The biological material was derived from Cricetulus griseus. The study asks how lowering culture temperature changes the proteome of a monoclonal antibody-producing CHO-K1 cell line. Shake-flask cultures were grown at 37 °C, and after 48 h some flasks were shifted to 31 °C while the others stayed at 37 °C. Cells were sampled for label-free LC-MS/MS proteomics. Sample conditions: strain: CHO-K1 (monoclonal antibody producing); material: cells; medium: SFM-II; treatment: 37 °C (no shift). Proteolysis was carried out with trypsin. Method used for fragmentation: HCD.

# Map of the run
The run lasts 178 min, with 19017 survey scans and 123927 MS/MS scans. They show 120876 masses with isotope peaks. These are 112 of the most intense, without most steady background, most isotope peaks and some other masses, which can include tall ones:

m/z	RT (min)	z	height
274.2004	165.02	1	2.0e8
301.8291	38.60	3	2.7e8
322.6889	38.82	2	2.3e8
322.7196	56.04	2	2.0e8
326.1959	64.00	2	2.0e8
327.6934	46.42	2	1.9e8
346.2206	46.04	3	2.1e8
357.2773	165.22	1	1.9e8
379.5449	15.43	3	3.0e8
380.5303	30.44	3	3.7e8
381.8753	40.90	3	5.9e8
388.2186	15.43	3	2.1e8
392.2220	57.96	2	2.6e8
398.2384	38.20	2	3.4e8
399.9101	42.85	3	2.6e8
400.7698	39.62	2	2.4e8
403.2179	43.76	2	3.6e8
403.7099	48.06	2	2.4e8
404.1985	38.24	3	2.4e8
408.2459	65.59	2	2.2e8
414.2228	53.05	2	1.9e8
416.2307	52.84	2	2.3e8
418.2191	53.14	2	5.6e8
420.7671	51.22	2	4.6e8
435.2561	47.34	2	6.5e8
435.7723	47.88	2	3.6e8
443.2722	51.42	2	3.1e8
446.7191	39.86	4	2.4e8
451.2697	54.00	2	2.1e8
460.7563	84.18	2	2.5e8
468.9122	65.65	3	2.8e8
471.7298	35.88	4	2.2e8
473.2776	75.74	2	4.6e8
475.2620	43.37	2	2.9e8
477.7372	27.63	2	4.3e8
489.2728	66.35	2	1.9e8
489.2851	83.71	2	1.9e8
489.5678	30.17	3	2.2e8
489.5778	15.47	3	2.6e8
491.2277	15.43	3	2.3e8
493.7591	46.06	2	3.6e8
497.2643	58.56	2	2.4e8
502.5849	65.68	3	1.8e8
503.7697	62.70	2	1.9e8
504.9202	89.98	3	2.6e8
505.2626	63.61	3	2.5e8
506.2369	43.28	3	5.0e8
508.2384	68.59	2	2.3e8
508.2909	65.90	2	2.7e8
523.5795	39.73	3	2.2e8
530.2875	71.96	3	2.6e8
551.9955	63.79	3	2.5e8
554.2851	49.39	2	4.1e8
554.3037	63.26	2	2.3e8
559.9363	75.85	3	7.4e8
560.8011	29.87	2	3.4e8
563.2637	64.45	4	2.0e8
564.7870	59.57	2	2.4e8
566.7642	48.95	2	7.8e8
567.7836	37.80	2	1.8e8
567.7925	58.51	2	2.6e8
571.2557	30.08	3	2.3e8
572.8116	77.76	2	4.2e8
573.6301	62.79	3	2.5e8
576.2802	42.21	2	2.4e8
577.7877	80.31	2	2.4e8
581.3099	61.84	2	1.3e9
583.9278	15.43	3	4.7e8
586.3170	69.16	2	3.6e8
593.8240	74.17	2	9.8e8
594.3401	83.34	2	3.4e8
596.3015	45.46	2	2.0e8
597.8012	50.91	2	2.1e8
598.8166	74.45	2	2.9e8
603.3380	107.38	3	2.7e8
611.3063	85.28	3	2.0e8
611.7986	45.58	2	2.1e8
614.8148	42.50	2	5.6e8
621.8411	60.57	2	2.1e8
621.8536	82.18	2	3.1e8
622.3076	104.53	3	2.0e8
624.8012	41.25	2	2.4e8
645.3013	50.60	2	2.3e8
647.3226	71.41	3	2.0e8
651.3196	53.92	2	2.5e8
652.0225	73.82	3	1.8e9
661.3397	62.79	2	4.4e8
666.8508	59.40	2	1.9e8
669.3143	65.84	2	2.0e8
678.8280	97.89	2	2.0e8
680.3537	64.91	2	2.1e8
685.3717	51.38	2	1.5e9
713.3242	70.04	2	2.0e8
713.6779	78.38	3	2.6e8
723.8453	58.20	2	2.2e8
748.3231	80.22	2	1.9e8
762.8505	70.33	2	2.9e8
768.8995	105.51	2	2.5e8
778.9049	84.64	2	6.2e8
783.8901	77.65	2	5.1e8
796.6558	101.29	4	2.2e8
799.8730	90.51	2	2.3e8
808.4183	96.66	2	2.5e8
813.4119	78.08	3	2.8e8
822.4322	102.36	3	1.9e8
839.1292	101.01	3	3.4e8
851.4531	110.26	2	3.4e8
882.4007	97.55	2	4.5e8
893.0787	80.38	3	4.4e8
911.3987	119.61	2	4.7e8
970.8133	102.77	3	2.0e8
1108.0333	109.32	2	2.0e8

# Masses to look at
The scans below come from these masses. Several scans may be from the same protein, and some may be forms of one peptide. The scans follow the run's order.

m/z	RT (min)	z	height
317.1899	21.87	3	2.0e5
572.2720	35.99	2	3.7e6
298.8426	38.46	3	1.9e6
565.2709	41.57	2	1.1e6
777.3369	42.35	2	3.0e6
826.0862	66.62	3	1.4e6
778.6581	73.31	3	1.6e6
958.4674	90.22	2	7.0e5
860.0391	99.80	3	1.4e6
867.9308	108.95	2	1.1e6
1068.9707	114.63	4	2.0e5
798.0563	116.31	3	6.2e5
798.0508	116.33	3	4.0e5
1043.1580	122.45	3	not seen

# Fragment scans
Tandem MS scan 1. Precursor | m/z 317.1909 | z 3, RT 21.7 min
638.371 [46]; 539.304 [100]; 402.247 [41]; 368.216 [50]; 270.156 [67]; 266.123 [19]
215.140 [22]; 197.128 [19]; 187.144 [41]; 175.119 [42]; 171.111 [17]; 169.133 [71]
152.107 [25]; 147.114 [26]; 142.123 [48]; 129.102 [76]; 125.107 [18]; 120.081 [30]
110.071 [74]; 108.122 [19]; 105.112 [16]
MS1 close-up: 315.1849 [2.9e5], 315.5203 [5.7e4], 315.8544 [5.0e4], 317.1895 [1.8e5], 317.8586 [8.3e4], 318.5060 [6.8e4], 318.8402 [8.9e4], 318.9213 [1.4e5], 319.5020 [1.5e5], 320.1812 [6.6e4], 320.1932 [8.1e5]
Candidate sequences: {"LTPVHQVR": "firm, 99%"}
Peaks accounted for: 539.30 is y4, 110.07 is imm(H), 270.16 is y4(2+), 368.22 is y6(2+), 638.37 is y5, 175.12 is y1, 402.25 is y3, 187.14 is a2, 215.14 is b2, 197.13 is b2-18, 266.12 is int HQ

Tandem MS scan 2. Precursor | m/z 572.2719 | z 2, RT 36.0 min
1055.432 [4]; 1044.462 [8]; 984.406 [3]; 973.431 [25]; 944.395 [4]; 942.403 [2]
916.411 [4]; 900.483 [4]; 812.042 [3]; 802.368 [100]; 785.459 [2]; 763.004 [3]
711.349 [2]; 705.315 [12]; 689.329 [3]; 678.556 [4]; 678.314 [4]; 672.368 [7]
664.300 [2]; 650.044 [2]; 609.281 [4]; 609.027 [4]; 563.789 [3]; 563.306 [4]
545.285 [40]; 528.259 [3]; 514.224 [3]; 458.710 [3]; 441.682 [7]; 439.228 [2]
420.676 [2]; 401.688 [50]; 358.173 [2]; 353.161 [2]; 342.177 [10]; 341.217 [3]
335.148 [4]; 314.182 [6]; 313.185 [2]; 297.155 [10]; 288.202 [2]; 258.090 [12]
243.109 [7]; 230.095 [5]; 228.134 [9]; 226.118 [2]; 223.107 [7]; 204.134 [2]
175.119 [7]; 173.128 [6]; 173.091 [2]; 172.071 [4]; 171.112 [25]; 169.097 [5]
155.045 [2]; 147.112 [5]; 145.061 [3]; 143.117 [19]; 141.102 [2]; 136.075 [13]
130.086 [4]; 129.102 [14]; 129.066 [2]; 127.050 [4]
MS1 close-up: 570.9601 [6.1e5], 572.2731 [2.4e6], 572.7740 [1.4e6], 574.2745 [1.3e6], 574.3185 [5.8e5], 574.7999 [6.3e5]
Candidate sequences: {"VAGNPC[+57.0215]PIC[+57.0215]R": "firm, 99%"}
Peaks accounted for: 802.37 is y6, 401.69 is y6(2+), 545.29 is y4, 171.11 is b2, 973.43 is y8, 143.12 is a2, 258.09 is int PC[+57.0215], 705.32 is y5, 342.18 is b4, 228.13 is b3, 1044.46 is y9, 175.12 is y1, 243.11 is int AGN, 314.18 is a4, 230.10 is int PC[+57.0215]-28, 172.07 is int GN, 916.41 is y7, 335.15 is y2, 458.71 is y7(2+), 528.26 is y4-17, 514.22 is y9-17(2+), 353.16 is y5(2+), 439.23 is b5, 129.07 is int AG

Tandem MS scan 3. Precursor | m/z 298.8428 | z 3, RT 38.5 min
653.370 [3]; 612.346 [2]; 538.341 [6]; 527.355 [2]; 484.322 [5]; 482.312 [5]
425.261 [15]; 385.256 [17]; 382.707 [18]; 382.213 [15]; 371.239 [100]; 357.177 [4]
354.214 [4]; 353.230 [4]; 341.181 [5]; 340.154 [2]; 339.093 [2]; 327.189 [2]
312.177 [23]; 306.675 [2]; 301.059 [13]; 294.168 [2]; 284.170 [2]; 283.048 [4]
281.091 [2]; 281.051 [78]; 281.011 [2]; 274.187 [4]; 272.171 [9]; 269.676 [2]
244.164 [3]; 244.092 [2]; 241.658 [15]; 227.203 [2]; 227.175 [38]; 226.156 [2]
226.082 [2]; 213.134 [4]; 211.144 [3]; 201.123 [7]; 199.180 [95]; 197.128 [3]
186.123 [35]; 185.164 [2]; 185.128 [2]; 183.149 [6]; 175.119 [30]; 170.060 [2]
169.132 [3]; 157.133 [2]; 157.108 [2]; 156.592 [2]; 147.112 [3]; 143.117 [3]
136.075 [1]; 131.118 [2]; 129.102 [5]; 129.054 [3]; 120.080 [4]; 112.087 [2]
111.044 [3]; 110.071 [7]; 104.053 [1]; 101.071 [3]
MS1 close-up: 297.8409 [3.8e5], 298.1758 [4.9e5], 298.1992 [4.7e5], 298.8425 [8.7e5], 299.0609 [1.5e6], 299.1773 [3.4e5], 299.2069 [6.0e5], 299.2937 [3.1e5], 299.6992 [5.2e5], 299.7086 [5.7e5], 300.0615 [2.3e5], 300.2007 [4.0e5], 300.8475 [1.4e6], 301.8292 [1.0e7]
Candidate sequences: {"LQDLIHR": "firm, 99%"}
Peaks accounted for: 175.12 is y1, 312.18 is y2, 382.71 is y6-17(2+), 382.21 is y6-18(2+), 425.26 is y3, 110.07 is imm(H), 538.34 is y4, 357.18 is b3, 213.13 is y3(2+), 653.37 is y5, 101.07 is imm(Q), 327.19 is y5(2+), 269.68 is y4(2+), 156.59 is y2(2+), 112.09 is imm(R-17), 157.11 is y1-18, 294.17 is y2-18

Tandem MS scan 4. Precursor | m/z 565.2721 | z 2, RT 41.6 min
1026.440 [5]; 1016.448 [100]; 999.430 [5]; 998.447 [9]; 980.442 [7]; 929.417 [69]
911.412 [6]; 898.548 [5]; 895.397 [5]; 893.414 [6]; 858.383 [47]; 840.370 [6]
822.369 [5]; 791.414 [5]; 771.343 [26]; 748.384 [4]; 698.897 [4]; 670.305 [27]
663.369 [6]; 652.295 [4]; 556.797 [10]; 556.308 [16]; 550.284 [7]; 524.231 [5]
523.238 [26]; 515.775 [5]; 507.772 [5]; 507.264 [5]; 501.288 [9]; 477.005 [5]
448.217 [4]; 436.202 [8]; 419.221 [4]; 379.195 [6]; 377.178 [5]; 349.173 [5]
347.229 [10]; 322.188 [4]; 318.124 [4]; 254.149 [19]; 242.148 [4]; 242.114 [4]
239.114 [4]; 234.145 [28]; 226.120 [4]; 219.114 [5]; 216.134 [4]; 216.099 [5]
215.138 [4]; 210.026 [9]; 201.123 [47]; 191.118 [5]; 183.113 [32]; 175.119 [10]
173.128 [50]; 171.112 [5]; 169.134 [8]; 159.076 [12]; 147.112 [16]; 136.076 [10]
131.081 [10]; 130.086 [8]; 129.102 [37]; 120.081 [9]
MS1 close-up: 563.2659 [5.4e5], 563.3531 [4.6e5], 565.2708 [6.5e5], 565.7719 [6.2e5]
Candidate sequences: {"ISASTFSSDSK": "firm, 99%"}
Peaks accounted for: 1016.45 is y10, 929.42 is y9, 173.13 is a2, 201.12 is b2, 858.38 is y8, 129.10 is y1-18, 183.11 is b2-18, 234.15 is y2, 670.31 is y6, 523.24 is y5, 771.34 is y7, 254.15 is b3-18, 147.11 is y1, 159.08 is int SA, 131.08 is int SA-28, 120.08 is imm(F), 998.45 is y10-18, 130.09 is y1-17, 436.20 is y4, 840.37 is y8-18, 911.41 is y9-18, 349.17 is y3, 999.43 is y10-17, 377.18 is y7-18(2+), 216.13 is y2-18, 652.30 is y6-18

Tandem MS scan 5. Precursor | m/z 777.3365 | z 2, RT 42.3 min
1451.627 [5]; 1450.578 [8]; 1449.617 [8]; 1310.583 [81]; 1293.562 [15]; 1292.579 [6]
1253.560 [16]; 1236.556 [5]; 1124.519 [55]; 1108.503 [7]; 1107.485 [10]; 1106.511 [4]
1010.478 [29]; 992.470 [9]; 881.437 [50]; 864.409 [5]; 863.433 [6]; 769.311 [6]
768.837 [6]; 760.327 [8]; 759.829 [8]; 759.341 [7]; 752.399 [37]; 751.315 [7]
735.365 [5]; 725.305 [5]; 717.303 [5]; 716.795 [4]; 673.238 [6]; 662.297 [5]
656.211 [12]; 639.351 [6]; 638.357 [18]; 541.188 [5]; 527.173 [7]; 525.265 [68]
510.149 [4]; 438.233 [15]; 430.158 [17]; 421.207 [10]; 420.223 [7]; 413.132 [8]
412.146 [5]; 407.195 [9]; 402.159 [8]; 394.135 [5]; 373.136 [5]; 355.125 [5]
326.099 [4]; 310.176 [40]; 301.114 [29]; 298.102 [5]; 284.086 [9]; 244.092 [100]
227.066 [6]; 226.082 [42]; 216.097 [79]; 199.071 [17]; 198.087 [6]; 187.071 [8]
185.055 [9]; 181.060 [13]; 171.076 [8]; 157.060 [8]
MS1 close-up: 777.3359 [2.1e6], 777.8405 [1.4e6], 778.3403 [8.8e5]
Candidate sequences: {"NEGENEENLSQYK": "firm, 99%"}
Peaks accounted for: 244.09 is b2, 1310.58 is y11, 216.10 is a2, 525.27 is y4, 1124.52 is y9, 881.44 is y7, 226.08 is b2-18, 310.18 is y2, 752.40 is y6, 1010.48 is y8, 301.11 is b3, 638.36 is y5, 430.16 is b4, 1253.56 is y10, 438.23 is y3, 1293.56 is y11-17, 656.21 is b6-17, 421.21 is y3-17, 1107.49 is y9-17, 992.47 is y8-18, 284.09 is b3-17, 413.13 is b4-17, 402.16 is a4, 187.07 is int EG, 420.22 is y3-18, 527.17 is b5-17, 863.43 is y7-18, 1292.58 is y11-18, 227.07 is b2-17, 673.24 is b6, 864.41 is y7-17, 412.15 is b4-18, 373.14 is int ENE, 735.37 is y6-17, 355.13 is int ENE-18, 1106.51 is y9-18

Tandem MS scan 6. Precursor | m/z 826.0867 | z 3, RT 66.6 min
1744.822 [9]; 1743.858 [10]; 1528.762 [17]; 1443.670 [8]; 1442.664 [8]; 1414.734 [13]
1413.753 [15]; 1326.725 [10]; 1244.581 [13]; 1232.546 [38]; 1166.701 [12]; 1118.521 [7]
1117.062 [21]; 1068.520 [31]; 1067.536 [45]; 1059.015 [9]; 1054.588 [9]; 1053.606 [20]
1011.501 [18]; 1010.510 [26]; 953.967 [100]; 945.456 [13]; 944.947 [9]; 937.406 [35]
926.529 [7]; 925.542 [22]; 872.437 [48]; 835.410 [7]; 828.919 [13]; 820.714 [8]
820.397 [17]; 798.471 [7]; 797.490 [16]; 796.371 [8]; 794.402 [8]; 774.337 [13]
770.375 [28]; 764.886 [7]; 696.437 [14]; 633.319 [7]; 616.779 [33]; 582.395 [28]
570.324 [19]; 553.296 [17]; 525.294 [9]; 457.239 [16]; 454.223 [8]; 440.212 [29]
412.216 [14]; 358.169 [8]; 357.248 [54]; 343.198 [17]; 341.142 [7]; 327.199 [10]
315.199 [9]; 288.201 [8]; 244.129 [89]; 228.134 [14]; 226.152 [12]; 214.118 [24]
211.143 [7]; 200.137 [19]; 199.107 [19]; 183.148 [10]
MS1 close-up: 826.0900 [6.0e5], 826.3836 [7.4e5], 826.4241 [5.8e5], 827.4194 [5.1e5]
Candidate sequences: {"SGVVNIYSQDSC[+57.0215]LQQTNPKPIK": "firm, 99%"}
Peaks accounted for: 953.97 is y16(2+), 244.13 is b3, 357.25 is y3, 872.44 is y15(2+), 1067.54 is y18(2+), 440.21 is b5-17, 582.40 is y5, 1010.51 is y17(2+), 214.12 is int VN, 925.54 is y8, 1117.06 is y19(2+), 1053.61 is y9, 570.32 is b6, 200.14 is int NI-28, 553.30 is b6-17, 1528.76 is y13, 820.40 is precursor-17(3+), 343.20 is b4, 797.49 is y7, 457.24 is b5, 1413.75 is y12, 696.44 is y6, 228.13 is int NI, 828.92 is y14(2+), 945.46 is y16-17(2+), 226.15 is int PK, 1166.70 is y10, 1326.73 is y11, 1743.86 is y15, 183.15 is int PI-28, 327.20 is int VNI, 1059.02 is y18-17(2+), 944.95 is y16-18(2+), 358.17 is int QQT, 764.89 is y13(2+), 211.14 is int PI

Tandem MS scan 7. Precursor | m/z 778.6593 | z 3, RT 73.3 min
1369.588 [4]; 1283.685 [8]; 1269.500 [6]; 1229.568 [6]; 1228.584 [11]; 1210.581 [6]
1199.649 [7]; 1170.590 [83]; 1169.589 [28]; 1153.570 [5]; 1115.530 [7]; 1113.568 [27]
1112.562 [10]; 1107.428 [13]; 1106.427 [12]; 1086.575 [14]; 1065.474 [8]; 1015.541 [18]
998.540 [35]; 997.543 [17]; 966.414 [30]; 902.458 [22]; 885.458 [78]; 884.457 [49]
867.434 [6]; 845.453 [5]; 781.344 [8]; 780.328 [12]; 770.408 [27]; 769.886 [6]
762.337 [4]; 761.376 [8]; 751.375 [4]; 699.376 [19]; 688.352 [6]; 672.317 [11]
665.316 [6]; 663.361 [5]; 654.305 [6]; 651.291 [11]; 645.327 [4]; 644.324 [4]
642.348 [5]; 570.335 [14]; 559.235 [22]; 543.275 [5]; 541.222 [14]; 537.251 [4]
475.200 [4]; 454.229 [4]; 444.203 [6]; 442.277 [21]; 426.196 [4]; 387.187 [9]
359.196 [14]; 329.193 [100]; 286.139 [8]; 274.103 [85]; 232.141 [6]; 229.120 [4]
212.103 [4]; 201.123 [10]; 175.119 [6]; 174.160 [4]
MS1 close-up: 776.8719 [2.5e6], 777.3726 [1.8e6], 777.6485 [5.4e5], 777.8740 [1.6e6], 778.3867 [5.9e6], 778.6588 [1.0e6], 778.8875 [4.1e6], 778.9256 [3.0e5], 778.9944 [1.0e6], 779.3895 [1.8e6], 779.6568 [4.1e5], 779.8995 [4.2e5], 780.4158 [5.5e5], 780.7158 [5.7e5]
Candidate sequences: {"NKTEEDMEEYVWENSSSEK": "good, 90%"}
Peaks accounted for: 966.41 is y8, 1107.43 is b9+i, 1106.43 is b9, 780.33 is y7, 651.29 is y6, 1065.47 is y9, 1269.50 is b10, 475.20 is y8-17(2+), 537.25 is y5
Probably mixed in: TGDLGDINAEQLPGR (2+), giving 175.12 is y1, 232.14 is y2, 274.10 is b3, 329.19 is y3, 387.19 is b4, 442.28 is y4, 559.24 is b6, 570.34 is y5, 672.32 is b7, 699.38 is y6, 770.41 is y7, 884.46 is y8, 997.54 is y9, 1112.56 is y10, 1169.59 is y11

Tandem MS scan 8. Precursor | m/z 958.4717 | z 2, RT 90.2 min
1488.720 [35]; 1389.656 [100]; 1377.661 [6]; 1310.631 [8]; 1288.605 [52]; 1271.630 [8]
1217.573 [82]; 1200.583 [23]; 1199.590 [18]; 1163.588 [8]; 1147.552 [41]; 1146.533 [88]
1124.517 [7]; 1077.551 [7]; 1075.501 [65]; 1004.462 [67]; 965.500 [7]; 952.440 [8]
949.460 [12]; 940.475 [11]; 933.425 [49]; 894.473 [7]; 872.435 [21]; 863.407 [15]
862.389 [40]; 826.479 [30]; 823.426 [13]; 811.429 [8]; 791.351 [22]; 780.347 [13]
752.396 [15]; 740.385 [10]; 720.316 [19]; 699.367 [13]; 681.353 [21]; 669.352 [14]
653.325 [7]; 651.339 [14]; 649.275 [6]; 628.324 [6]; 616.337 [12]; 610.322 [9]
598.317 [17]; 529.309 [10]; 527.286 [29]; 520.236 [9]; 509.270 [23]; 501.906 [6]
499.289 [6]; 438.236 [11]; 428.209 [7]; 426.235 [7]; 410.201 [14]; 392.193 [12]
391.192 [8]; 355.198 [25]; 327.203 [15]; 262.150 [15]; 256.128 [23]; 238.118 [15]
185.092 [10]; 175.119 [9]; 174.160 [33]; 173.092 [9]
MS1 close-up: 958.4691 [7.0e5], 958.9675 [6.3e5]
Candidate sequences: {"TAPSAVTAAAAAAAAAEEESR": "firm, 99%"}
Peaks accounted for: 1389.66 is y15, 1146.53 is y12, 1217.57 is y13, 1004.46 is y10, 1075.50 is y11, 1288.61 is y14, 933.43 is y9, 862.39 is y8, 1488.72 is y16, 527.29 is b6, 355.20 is int PSAV, 509.27 is b6-18, 256.13 is int APS, 791.35 is y7, 872.44 is y19(2+), 681.35 is b8-18, 720.32 is y6, 752.40 is b9-18, 262.15 is y2, 238.12 is int APS-18, 410.20 is b5-18, 699.37 is b8, 823.43 is b10-18, 949.46 is precursor-18(2+), 185.09 is int PS, 173.09 is b2, 175.12 is y1, 520.24 is y4, 610.32 is b7-18, 391.19 is y3, 965.50 is b12-18, 428.21 is b5, 894.47 is b11-18, 628.32 is b7, 649.28 is y5, 499.29 is a6

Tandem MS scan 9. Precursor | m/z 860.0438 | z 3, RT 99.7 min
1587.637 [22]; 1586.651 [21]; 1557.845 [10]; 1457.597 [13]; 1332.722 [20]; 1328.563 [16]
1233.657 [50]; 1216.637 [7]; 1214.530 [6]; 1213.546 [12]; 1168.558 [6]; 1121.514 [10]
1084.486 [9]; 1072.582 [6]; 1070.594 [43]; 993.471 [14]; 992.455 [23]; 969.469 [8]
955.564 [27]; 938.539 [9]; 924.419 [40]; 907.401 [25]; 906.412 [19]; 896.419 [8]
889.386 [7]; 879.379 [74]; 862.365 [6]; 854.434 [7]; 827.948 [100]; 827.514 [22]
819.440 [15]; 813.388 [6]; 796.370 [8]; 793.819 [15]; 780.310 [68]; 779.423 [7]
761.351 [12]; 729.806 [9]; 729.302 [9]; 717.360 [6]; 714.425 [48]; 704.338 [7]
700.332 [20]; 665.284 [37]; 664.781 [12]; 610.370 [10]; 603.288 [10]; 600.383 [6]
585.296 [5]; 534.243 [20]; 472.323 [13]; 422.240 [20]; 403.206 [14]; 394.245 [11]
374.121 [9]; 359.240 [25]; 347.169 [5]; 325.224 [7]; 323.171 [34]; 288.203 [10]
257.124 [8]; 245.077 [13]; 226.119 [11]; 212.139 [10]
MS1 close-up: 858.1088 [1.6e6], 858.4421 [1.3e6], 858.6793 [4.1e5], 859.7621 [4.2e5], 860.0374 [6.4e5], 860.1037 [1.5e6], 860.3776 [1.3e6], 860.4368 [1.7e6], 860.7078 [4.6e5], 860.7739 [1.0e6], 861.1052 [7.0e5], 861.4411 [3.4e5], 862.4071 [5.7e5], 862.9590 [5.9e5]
Candidate sequences: {"KPVWVDEDDEDEEIVDMMNNR": "good, 90%"}
Peaks accounted for: 879.38 is y7, 780.31 is y6, 665.28 is y5, 992.46 is y8, 1586.65 is b13, 534.24 is y4, 1328.56 is b11, 793.82 is b13(2+), 403.21 is y3, 1457.60 is b12, 1213.55 is b10, 664.78 is b11(2+), 610.37 is b5, 1121.51 is y9, 1084.49 is b9, 729.81 is b12(2+)+i, 374.12 is int EDE, 729.30 is b12(2+), 969.47 is b8, 854.43 is b7, 325.22 is b3, 862.37 is y7-17
Probably mixed in: FAQQQTGYPPQVYDQINQIAIR (3+), giving 288.20 is y2, 347.17 is b3, 359.24 is y3, 472.32 is y4, 600.38 is y5, 603.29 is b5, 704.34 is b6, 714.43 is y6, 761.35 is b7, 924.42 is b8, 955.56 is y8, 1070.59 is y9, 1233.66 is y10, 1332.72 is y11

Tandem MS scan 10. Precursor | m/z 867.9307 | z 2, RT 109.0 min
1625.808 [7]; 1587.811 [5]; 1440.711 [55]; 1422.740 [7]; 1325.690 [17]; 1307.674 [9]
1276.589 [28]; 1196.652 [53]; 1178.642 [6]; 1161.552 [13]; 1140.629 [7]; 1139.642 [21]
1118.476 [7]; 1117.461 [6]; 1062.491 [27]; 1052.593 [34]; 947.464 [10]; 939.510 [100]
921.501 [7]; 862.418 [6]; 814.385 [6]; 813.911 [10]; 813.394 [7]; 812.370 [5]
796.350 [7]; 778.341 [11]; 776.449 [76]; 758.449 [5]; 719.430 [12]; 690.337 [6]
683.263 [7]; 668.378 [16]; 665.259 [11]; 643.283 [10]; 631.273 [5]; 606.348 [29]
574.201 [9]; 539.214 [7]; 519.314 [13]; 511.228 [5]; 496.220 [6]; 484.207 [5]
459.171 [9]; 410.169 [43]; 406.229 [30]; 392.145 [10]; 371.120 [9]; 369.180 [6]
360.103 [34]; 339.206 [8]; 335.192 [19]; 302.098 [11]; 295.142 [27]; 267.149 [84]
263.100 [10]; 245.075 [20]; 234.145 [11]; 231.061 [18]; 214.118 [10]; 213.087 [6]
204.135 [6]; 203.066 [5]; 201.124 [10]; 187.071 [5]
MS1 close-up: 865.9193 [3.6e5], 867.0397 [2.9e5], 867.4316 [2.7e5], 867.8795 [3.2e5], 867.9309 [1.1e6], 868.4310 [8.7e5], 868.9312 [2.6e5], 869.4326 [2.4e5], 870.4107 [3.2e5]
Candidate sequences: {"FFDEGSLYGLSIATSK": "firm, 99%"}
Peaks accounted for: 939.51 is y9, 267.15 is a2, 776.45 is y8, 1440.71 is y14, 1196.65 is y12, 410.17 is b3, 1052.59 is y10, 406.23 is y4, 606.35 is y6, 295.14 is b2, 1139.64 is y11, 245.08 is int DE, 335.19 is y3, 1325.69 is y13, 519.31 is y5, 719.43 is y7, 778.34 is b7-18, 302.10 is int DEG, 234.15 is y2, 665.26 is b6-18, 392.15 is int FDE, 263.10 is int FD, 201.12 is int SL, 1307.67 is y13-18, 683.26 is b6, 796.35 is b7, 921.50 is y9-18, 539.21 is b4, 1178.64 is y12-18, 1587.81 is y15, 758.45 is y8-18, 187.07 is int EG

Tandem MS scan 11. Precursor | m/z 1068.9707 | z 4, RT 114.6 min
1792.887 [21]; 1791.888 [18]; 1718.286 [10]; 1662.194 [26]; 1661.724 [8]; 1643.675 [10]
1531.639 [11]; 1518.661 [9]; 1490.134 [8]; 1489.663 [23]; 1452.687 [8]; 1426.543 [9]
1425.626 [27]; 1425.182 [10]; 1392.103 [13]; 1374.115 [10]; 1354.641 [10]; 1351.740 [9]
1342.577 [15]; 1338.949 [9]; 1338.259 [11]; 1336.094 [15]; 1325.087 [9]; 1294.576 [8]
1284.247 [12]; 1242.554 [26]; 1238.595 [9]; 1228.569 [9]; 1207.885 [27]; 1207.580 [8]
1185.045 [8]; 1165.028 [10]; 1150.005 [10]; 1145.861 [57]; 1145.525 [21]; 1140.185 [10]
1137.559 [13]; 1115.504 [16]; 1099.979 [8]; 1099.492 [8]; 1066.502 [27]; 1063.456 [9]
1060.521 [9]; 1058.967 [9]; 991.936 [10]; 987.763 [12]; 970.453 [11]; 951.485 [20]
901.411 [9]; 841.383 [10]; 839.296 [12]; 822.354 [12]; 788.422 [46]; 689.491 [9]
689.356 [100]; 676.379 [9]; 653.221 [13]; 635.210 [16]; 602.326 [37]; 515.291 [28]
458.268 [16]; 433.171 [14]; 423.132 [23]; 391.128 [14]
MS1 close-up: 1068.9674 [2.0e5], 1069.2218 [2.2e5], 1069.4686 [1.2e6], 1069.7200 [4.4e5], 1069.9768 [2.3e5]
Candidate sequences: {"DFC[+57.0215]TEWPAALDTDEKC[+57.0215]EEHFPIEVDTADYVSSGPSVR": "good, 90%"}
Peaks accounted for: 689.36 is y7, 1145.86 is y31(3+)+i, 788.42 is y8, 602.33 is y6, 515.29 is y5, 1066.50 is y10, 423.13 is b3, 1792.89 is y17+i, 1145.53 is y31(3+), 951.49 is y9, 1791.89 is y17, 635.21 is b5-18, 458.27 is y4, 391.13 is int C[+57.0215]TE, 1137.56 is y11, 653.22 is b5, 1284.25 is y34(3+), 839.30 is b6, 1238.60 is y12, 1452.69 is y14

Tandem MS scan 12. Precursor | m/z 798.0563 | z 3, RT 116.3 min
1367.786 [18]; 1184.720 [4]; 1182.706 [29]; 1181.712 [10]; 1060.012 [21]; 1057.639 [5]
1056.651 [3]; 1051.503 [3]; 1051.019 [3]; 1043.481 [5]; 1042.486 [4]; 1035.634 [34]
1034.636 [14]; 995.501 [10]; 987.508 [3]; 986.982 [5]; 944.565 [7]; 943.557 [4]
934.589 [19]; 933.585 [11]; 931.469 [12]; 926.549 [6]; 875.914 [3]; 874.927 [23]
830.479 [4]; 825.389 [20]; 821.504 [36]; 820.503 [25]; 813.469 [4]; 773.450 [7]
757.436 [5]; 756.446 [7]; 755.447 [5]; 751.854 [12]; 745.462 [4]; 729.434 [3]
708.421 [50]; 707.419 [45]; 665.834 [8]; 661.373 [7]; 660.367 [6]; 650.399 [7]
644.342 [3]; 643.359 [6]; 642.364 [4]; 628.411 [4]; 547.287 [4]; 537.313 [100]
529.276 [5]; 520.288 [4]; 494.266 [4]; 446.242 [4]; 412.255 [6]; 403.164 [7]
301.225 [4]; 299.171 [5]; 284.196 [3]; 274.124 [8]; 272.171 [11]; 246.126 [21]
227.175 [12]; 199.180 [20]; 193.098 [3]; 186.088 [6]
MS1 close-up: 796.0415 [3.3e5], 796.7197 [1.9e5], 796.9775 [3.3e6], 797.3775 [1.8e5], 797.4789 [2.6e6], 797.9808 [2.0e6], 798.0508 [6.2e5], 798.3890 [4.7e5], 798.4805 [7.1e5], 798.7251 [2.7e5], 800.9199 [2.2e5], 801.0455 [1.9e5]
Candidate sequences: {"C[+57.0215]LEQLVFGDVEDDEDALLRR": "good, 90%"}
Peaks accounted for: 874.93 is y15(2+), 246.13 is a2, 1060.01 is y18(2+), 825.39 is y14(2+), 751.85 is y13(2+), 931.47 is y16(2+), 995.50 is y17(2+), 274.12 is b2, 665.83 is y11(2+), 403.16 is b3, 986.98 is y17-17(2+), 494.27 is y8(2+), 1051.02 is y18-18(2+), 987.51 is y8, 1051.50 is y18-17(2+)
Probably mixed in: LLGQFTLIGIPPAPR (2+), giving 227.18 is b2, 272.17 is y2, 284.20 is b3, 412.26 is b4, 537.31 is y5, 650.40 is y6, 707.42 is y7, 820.50 is y8, 933.59 is y9, 943.56 is b9, 1034.64 is y10, 1056.65 is b10, 1181.71 is y11

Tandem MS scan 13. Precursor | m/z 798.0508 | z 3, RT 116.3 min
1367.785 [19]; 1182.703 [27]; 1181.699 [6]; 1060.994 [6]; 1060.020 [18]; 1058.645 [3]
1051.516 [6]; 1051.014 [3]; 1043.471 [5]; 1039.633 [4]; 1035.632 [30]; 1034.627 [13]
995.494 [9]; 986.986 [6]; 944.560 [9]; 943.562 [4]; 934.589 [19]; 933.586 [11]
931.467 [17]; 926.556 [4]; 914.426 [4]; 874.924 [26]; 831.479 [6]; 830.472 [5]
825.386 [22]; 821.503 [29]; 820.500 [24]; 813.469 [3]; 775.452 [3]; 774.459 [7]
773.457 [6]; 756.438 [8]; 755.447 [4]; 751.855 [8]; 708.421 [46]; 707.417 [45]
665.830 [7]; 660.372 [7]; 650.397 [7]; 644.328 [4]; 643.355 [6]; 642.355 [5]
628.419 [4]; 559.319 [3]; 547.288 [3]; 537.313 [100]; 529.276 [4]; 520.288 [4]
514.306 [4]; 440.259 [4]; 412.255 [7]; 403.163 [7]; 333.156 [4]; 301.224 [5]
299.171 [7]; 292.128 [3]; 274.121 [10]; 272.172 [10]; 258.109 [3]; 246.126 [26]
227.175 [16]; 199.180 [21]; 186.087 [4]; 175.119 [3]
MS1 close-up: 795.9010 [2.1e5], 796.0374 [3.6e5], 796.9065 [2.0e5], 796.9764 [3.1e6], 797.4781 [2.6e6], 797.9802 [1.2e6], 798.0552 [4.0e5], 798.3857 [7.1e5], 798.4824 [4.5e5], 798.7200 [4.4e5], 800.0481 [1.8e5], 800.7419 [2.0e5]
The same precursor as scan 12 and at about the same time. Shared peaks include that scan's b3, y11(2+), y13(2+), y14(2+), y15(2+), y16(2+), y17(2+) and y18(2+).
Candidate sequences: {"C[+57.0215]LEQLVFGDVEDDEDALLRR": "good, 90%"}
Peaks accounted for: 246.13 is a2, 874.92 is y15(2+), 825.39 is y14(2+), 1060.02 is y18(2+), 931.47 is y16(2+), 274.12 is b2, 995.49 is y17(2+), 751.86 is y13(2+), 403.16 is b3, 665.83 is y11(2+), 986.99 is y17-17(2+), 1051.52 is y18-17(2+), 628.42 is y5, 1051.01 is y18-18(2+), 175.12 is y1
Probably mixed in: LLGQFTLIGIPPAPR (2+), giving 227.18 is b2, 272.17 is y2, 412.26 is b4, 440.26 is y4, 537.31 is y5, 559.32 is b5, 650.40 is y6, 660.37 is b6, 707.42 is y7, 773.46 is b7, 820.50 is y8, 933.59 is y9, 943.56 is b9, 1034.63 is y10, 1181.70 is y11

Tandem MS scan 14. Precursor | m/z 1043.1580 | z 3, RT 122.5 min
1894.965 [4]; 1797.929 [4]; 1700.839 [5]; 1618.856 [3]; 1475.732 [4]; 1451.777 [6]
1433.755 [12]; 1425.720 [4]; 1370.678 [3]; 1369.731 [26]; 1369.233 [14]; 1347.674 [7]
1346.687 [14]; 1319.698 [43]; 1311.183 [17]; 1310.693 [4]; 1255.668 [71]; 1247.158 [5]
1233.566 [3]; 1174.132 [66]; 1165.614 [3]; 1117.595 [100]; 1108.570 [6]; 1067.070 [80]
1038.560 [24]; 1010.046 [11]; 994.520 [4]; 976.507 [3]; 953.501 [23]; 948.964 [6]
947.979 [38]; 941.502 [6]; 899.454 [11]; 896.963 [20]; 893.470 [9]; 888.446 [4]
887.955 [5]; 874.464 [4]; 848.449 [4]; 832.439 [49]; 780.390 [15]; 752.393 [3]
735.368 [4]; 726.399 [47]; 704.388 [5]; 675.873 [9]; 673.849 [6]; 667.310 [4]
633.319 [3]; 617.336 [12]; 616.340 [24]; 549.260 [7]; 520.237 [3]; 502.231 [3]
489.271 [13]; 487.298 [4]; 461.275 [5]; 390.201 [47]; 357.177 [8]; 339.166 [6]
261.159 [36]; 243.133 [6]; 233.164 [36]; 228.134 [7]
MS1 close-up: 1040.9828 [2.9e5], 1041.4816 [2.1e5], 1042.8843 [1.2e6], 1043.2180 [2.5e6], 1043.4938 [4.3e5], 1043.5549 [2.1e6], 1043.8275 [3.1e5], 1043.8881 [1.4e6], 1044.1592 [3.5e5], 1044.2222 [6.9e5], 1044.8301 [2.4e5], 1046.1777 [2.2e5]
Candidate sequences: {"AAASAEAGSTASSGNPPPQEPGLGELLEEFSR": "good, 90%"}
Peaks accounted for: 947.98 is y17(2+), 780.39 is y6, 1346.69 is y12, 899.45 is y16(2+), 893.47 is y7, 673.85 is y12(2+), 1700.84 is y15, 667.31 is y5, 1894.97 is y17, 1797.93 is y16, 1475.73 is y13
Probably mixed in: FLEVQYLTGGLIEPDTPGRVPLDEALQR (3+), giving 261.16 is b2, 390.20 is b3, 487.30 is y4, 489.27 is b4, 616.34 is y5, 941.50 is y8, 994.52 is b8, 1108.57 is b10

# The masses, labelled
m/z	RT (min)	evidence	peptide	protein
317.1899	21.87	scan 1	LTPVHQVR	Utp18
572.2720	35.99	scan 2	VAGNPC[+57.0215]PIC[+57.0215]R	Mrps18b
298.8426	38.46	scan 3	LQDLIHR	Mtmr14
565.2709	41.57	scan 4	ISASTFSSDSK	Utp18
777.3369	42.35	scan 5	NEGENEENLSQYK	Mitochondrial ribosomal protein S35 (A0A8C2MKH3)
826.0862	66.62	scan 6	SGVVNIYSQDSC[+57.0215]LQQTNPKPIK	Utp18
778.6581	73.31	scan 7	NKTEEDMEEYVWENSSSEK	Mitochondrial ribosomal protein S35 (A0A8C2MKH3)
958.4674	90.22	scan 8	TAPSAVTAAAAAAAAAEEESR	Utp18
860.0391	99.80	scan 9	KPVWVDEDDEDEEIVDMMNNR	Utp18
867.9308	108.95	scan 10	FFDEGSLYGLSIATSK	Utp18
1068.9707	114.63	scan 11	DFC[+57.0215]TEWPAALDTDEKC[+57.0215]EEHFPIEVDTADYVSSGPSVR	Mitochondrial ribosomal protein S35 (A0A8C2MKH3)
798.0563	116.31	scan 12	C[+57.0215]LEQLVFGDVEDDEDALLRR	Utp18
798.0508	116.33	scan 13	C[+57.0215]LEQLVFGDVEDDEDALLRR	Utp18
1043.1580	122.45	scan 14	AAASAEAGSTASSGNPPPQEPGLGELLEEFSR	Mtmr14

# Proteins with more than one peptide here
- Scans 1, 4, 6, 8, 9, 10, 12 and 13: 7 peptides of U3 small nucleolar RNA-associated protein 18 homolog (Utp18, A0A9J7JTS5). These scans cover residues 65-85, 104-123, 153-173, 345-352, 400-410, 435-450 and 461-482 of its 571 residues.
- Scans 3 and 14: 2 peptides of Myotubularin-related protein 14 (Mtmr14, G3GX87). These scans cover residues 6-37 and 112-118 of its 648 residues.
- Scans 5, 7 and 11: 3 peptides of Mitochondrial ribosomal protein S35 (A0A8C2MKH3). These scans cover residues 125-161, 239-257 and 299-311 of its 321 residues.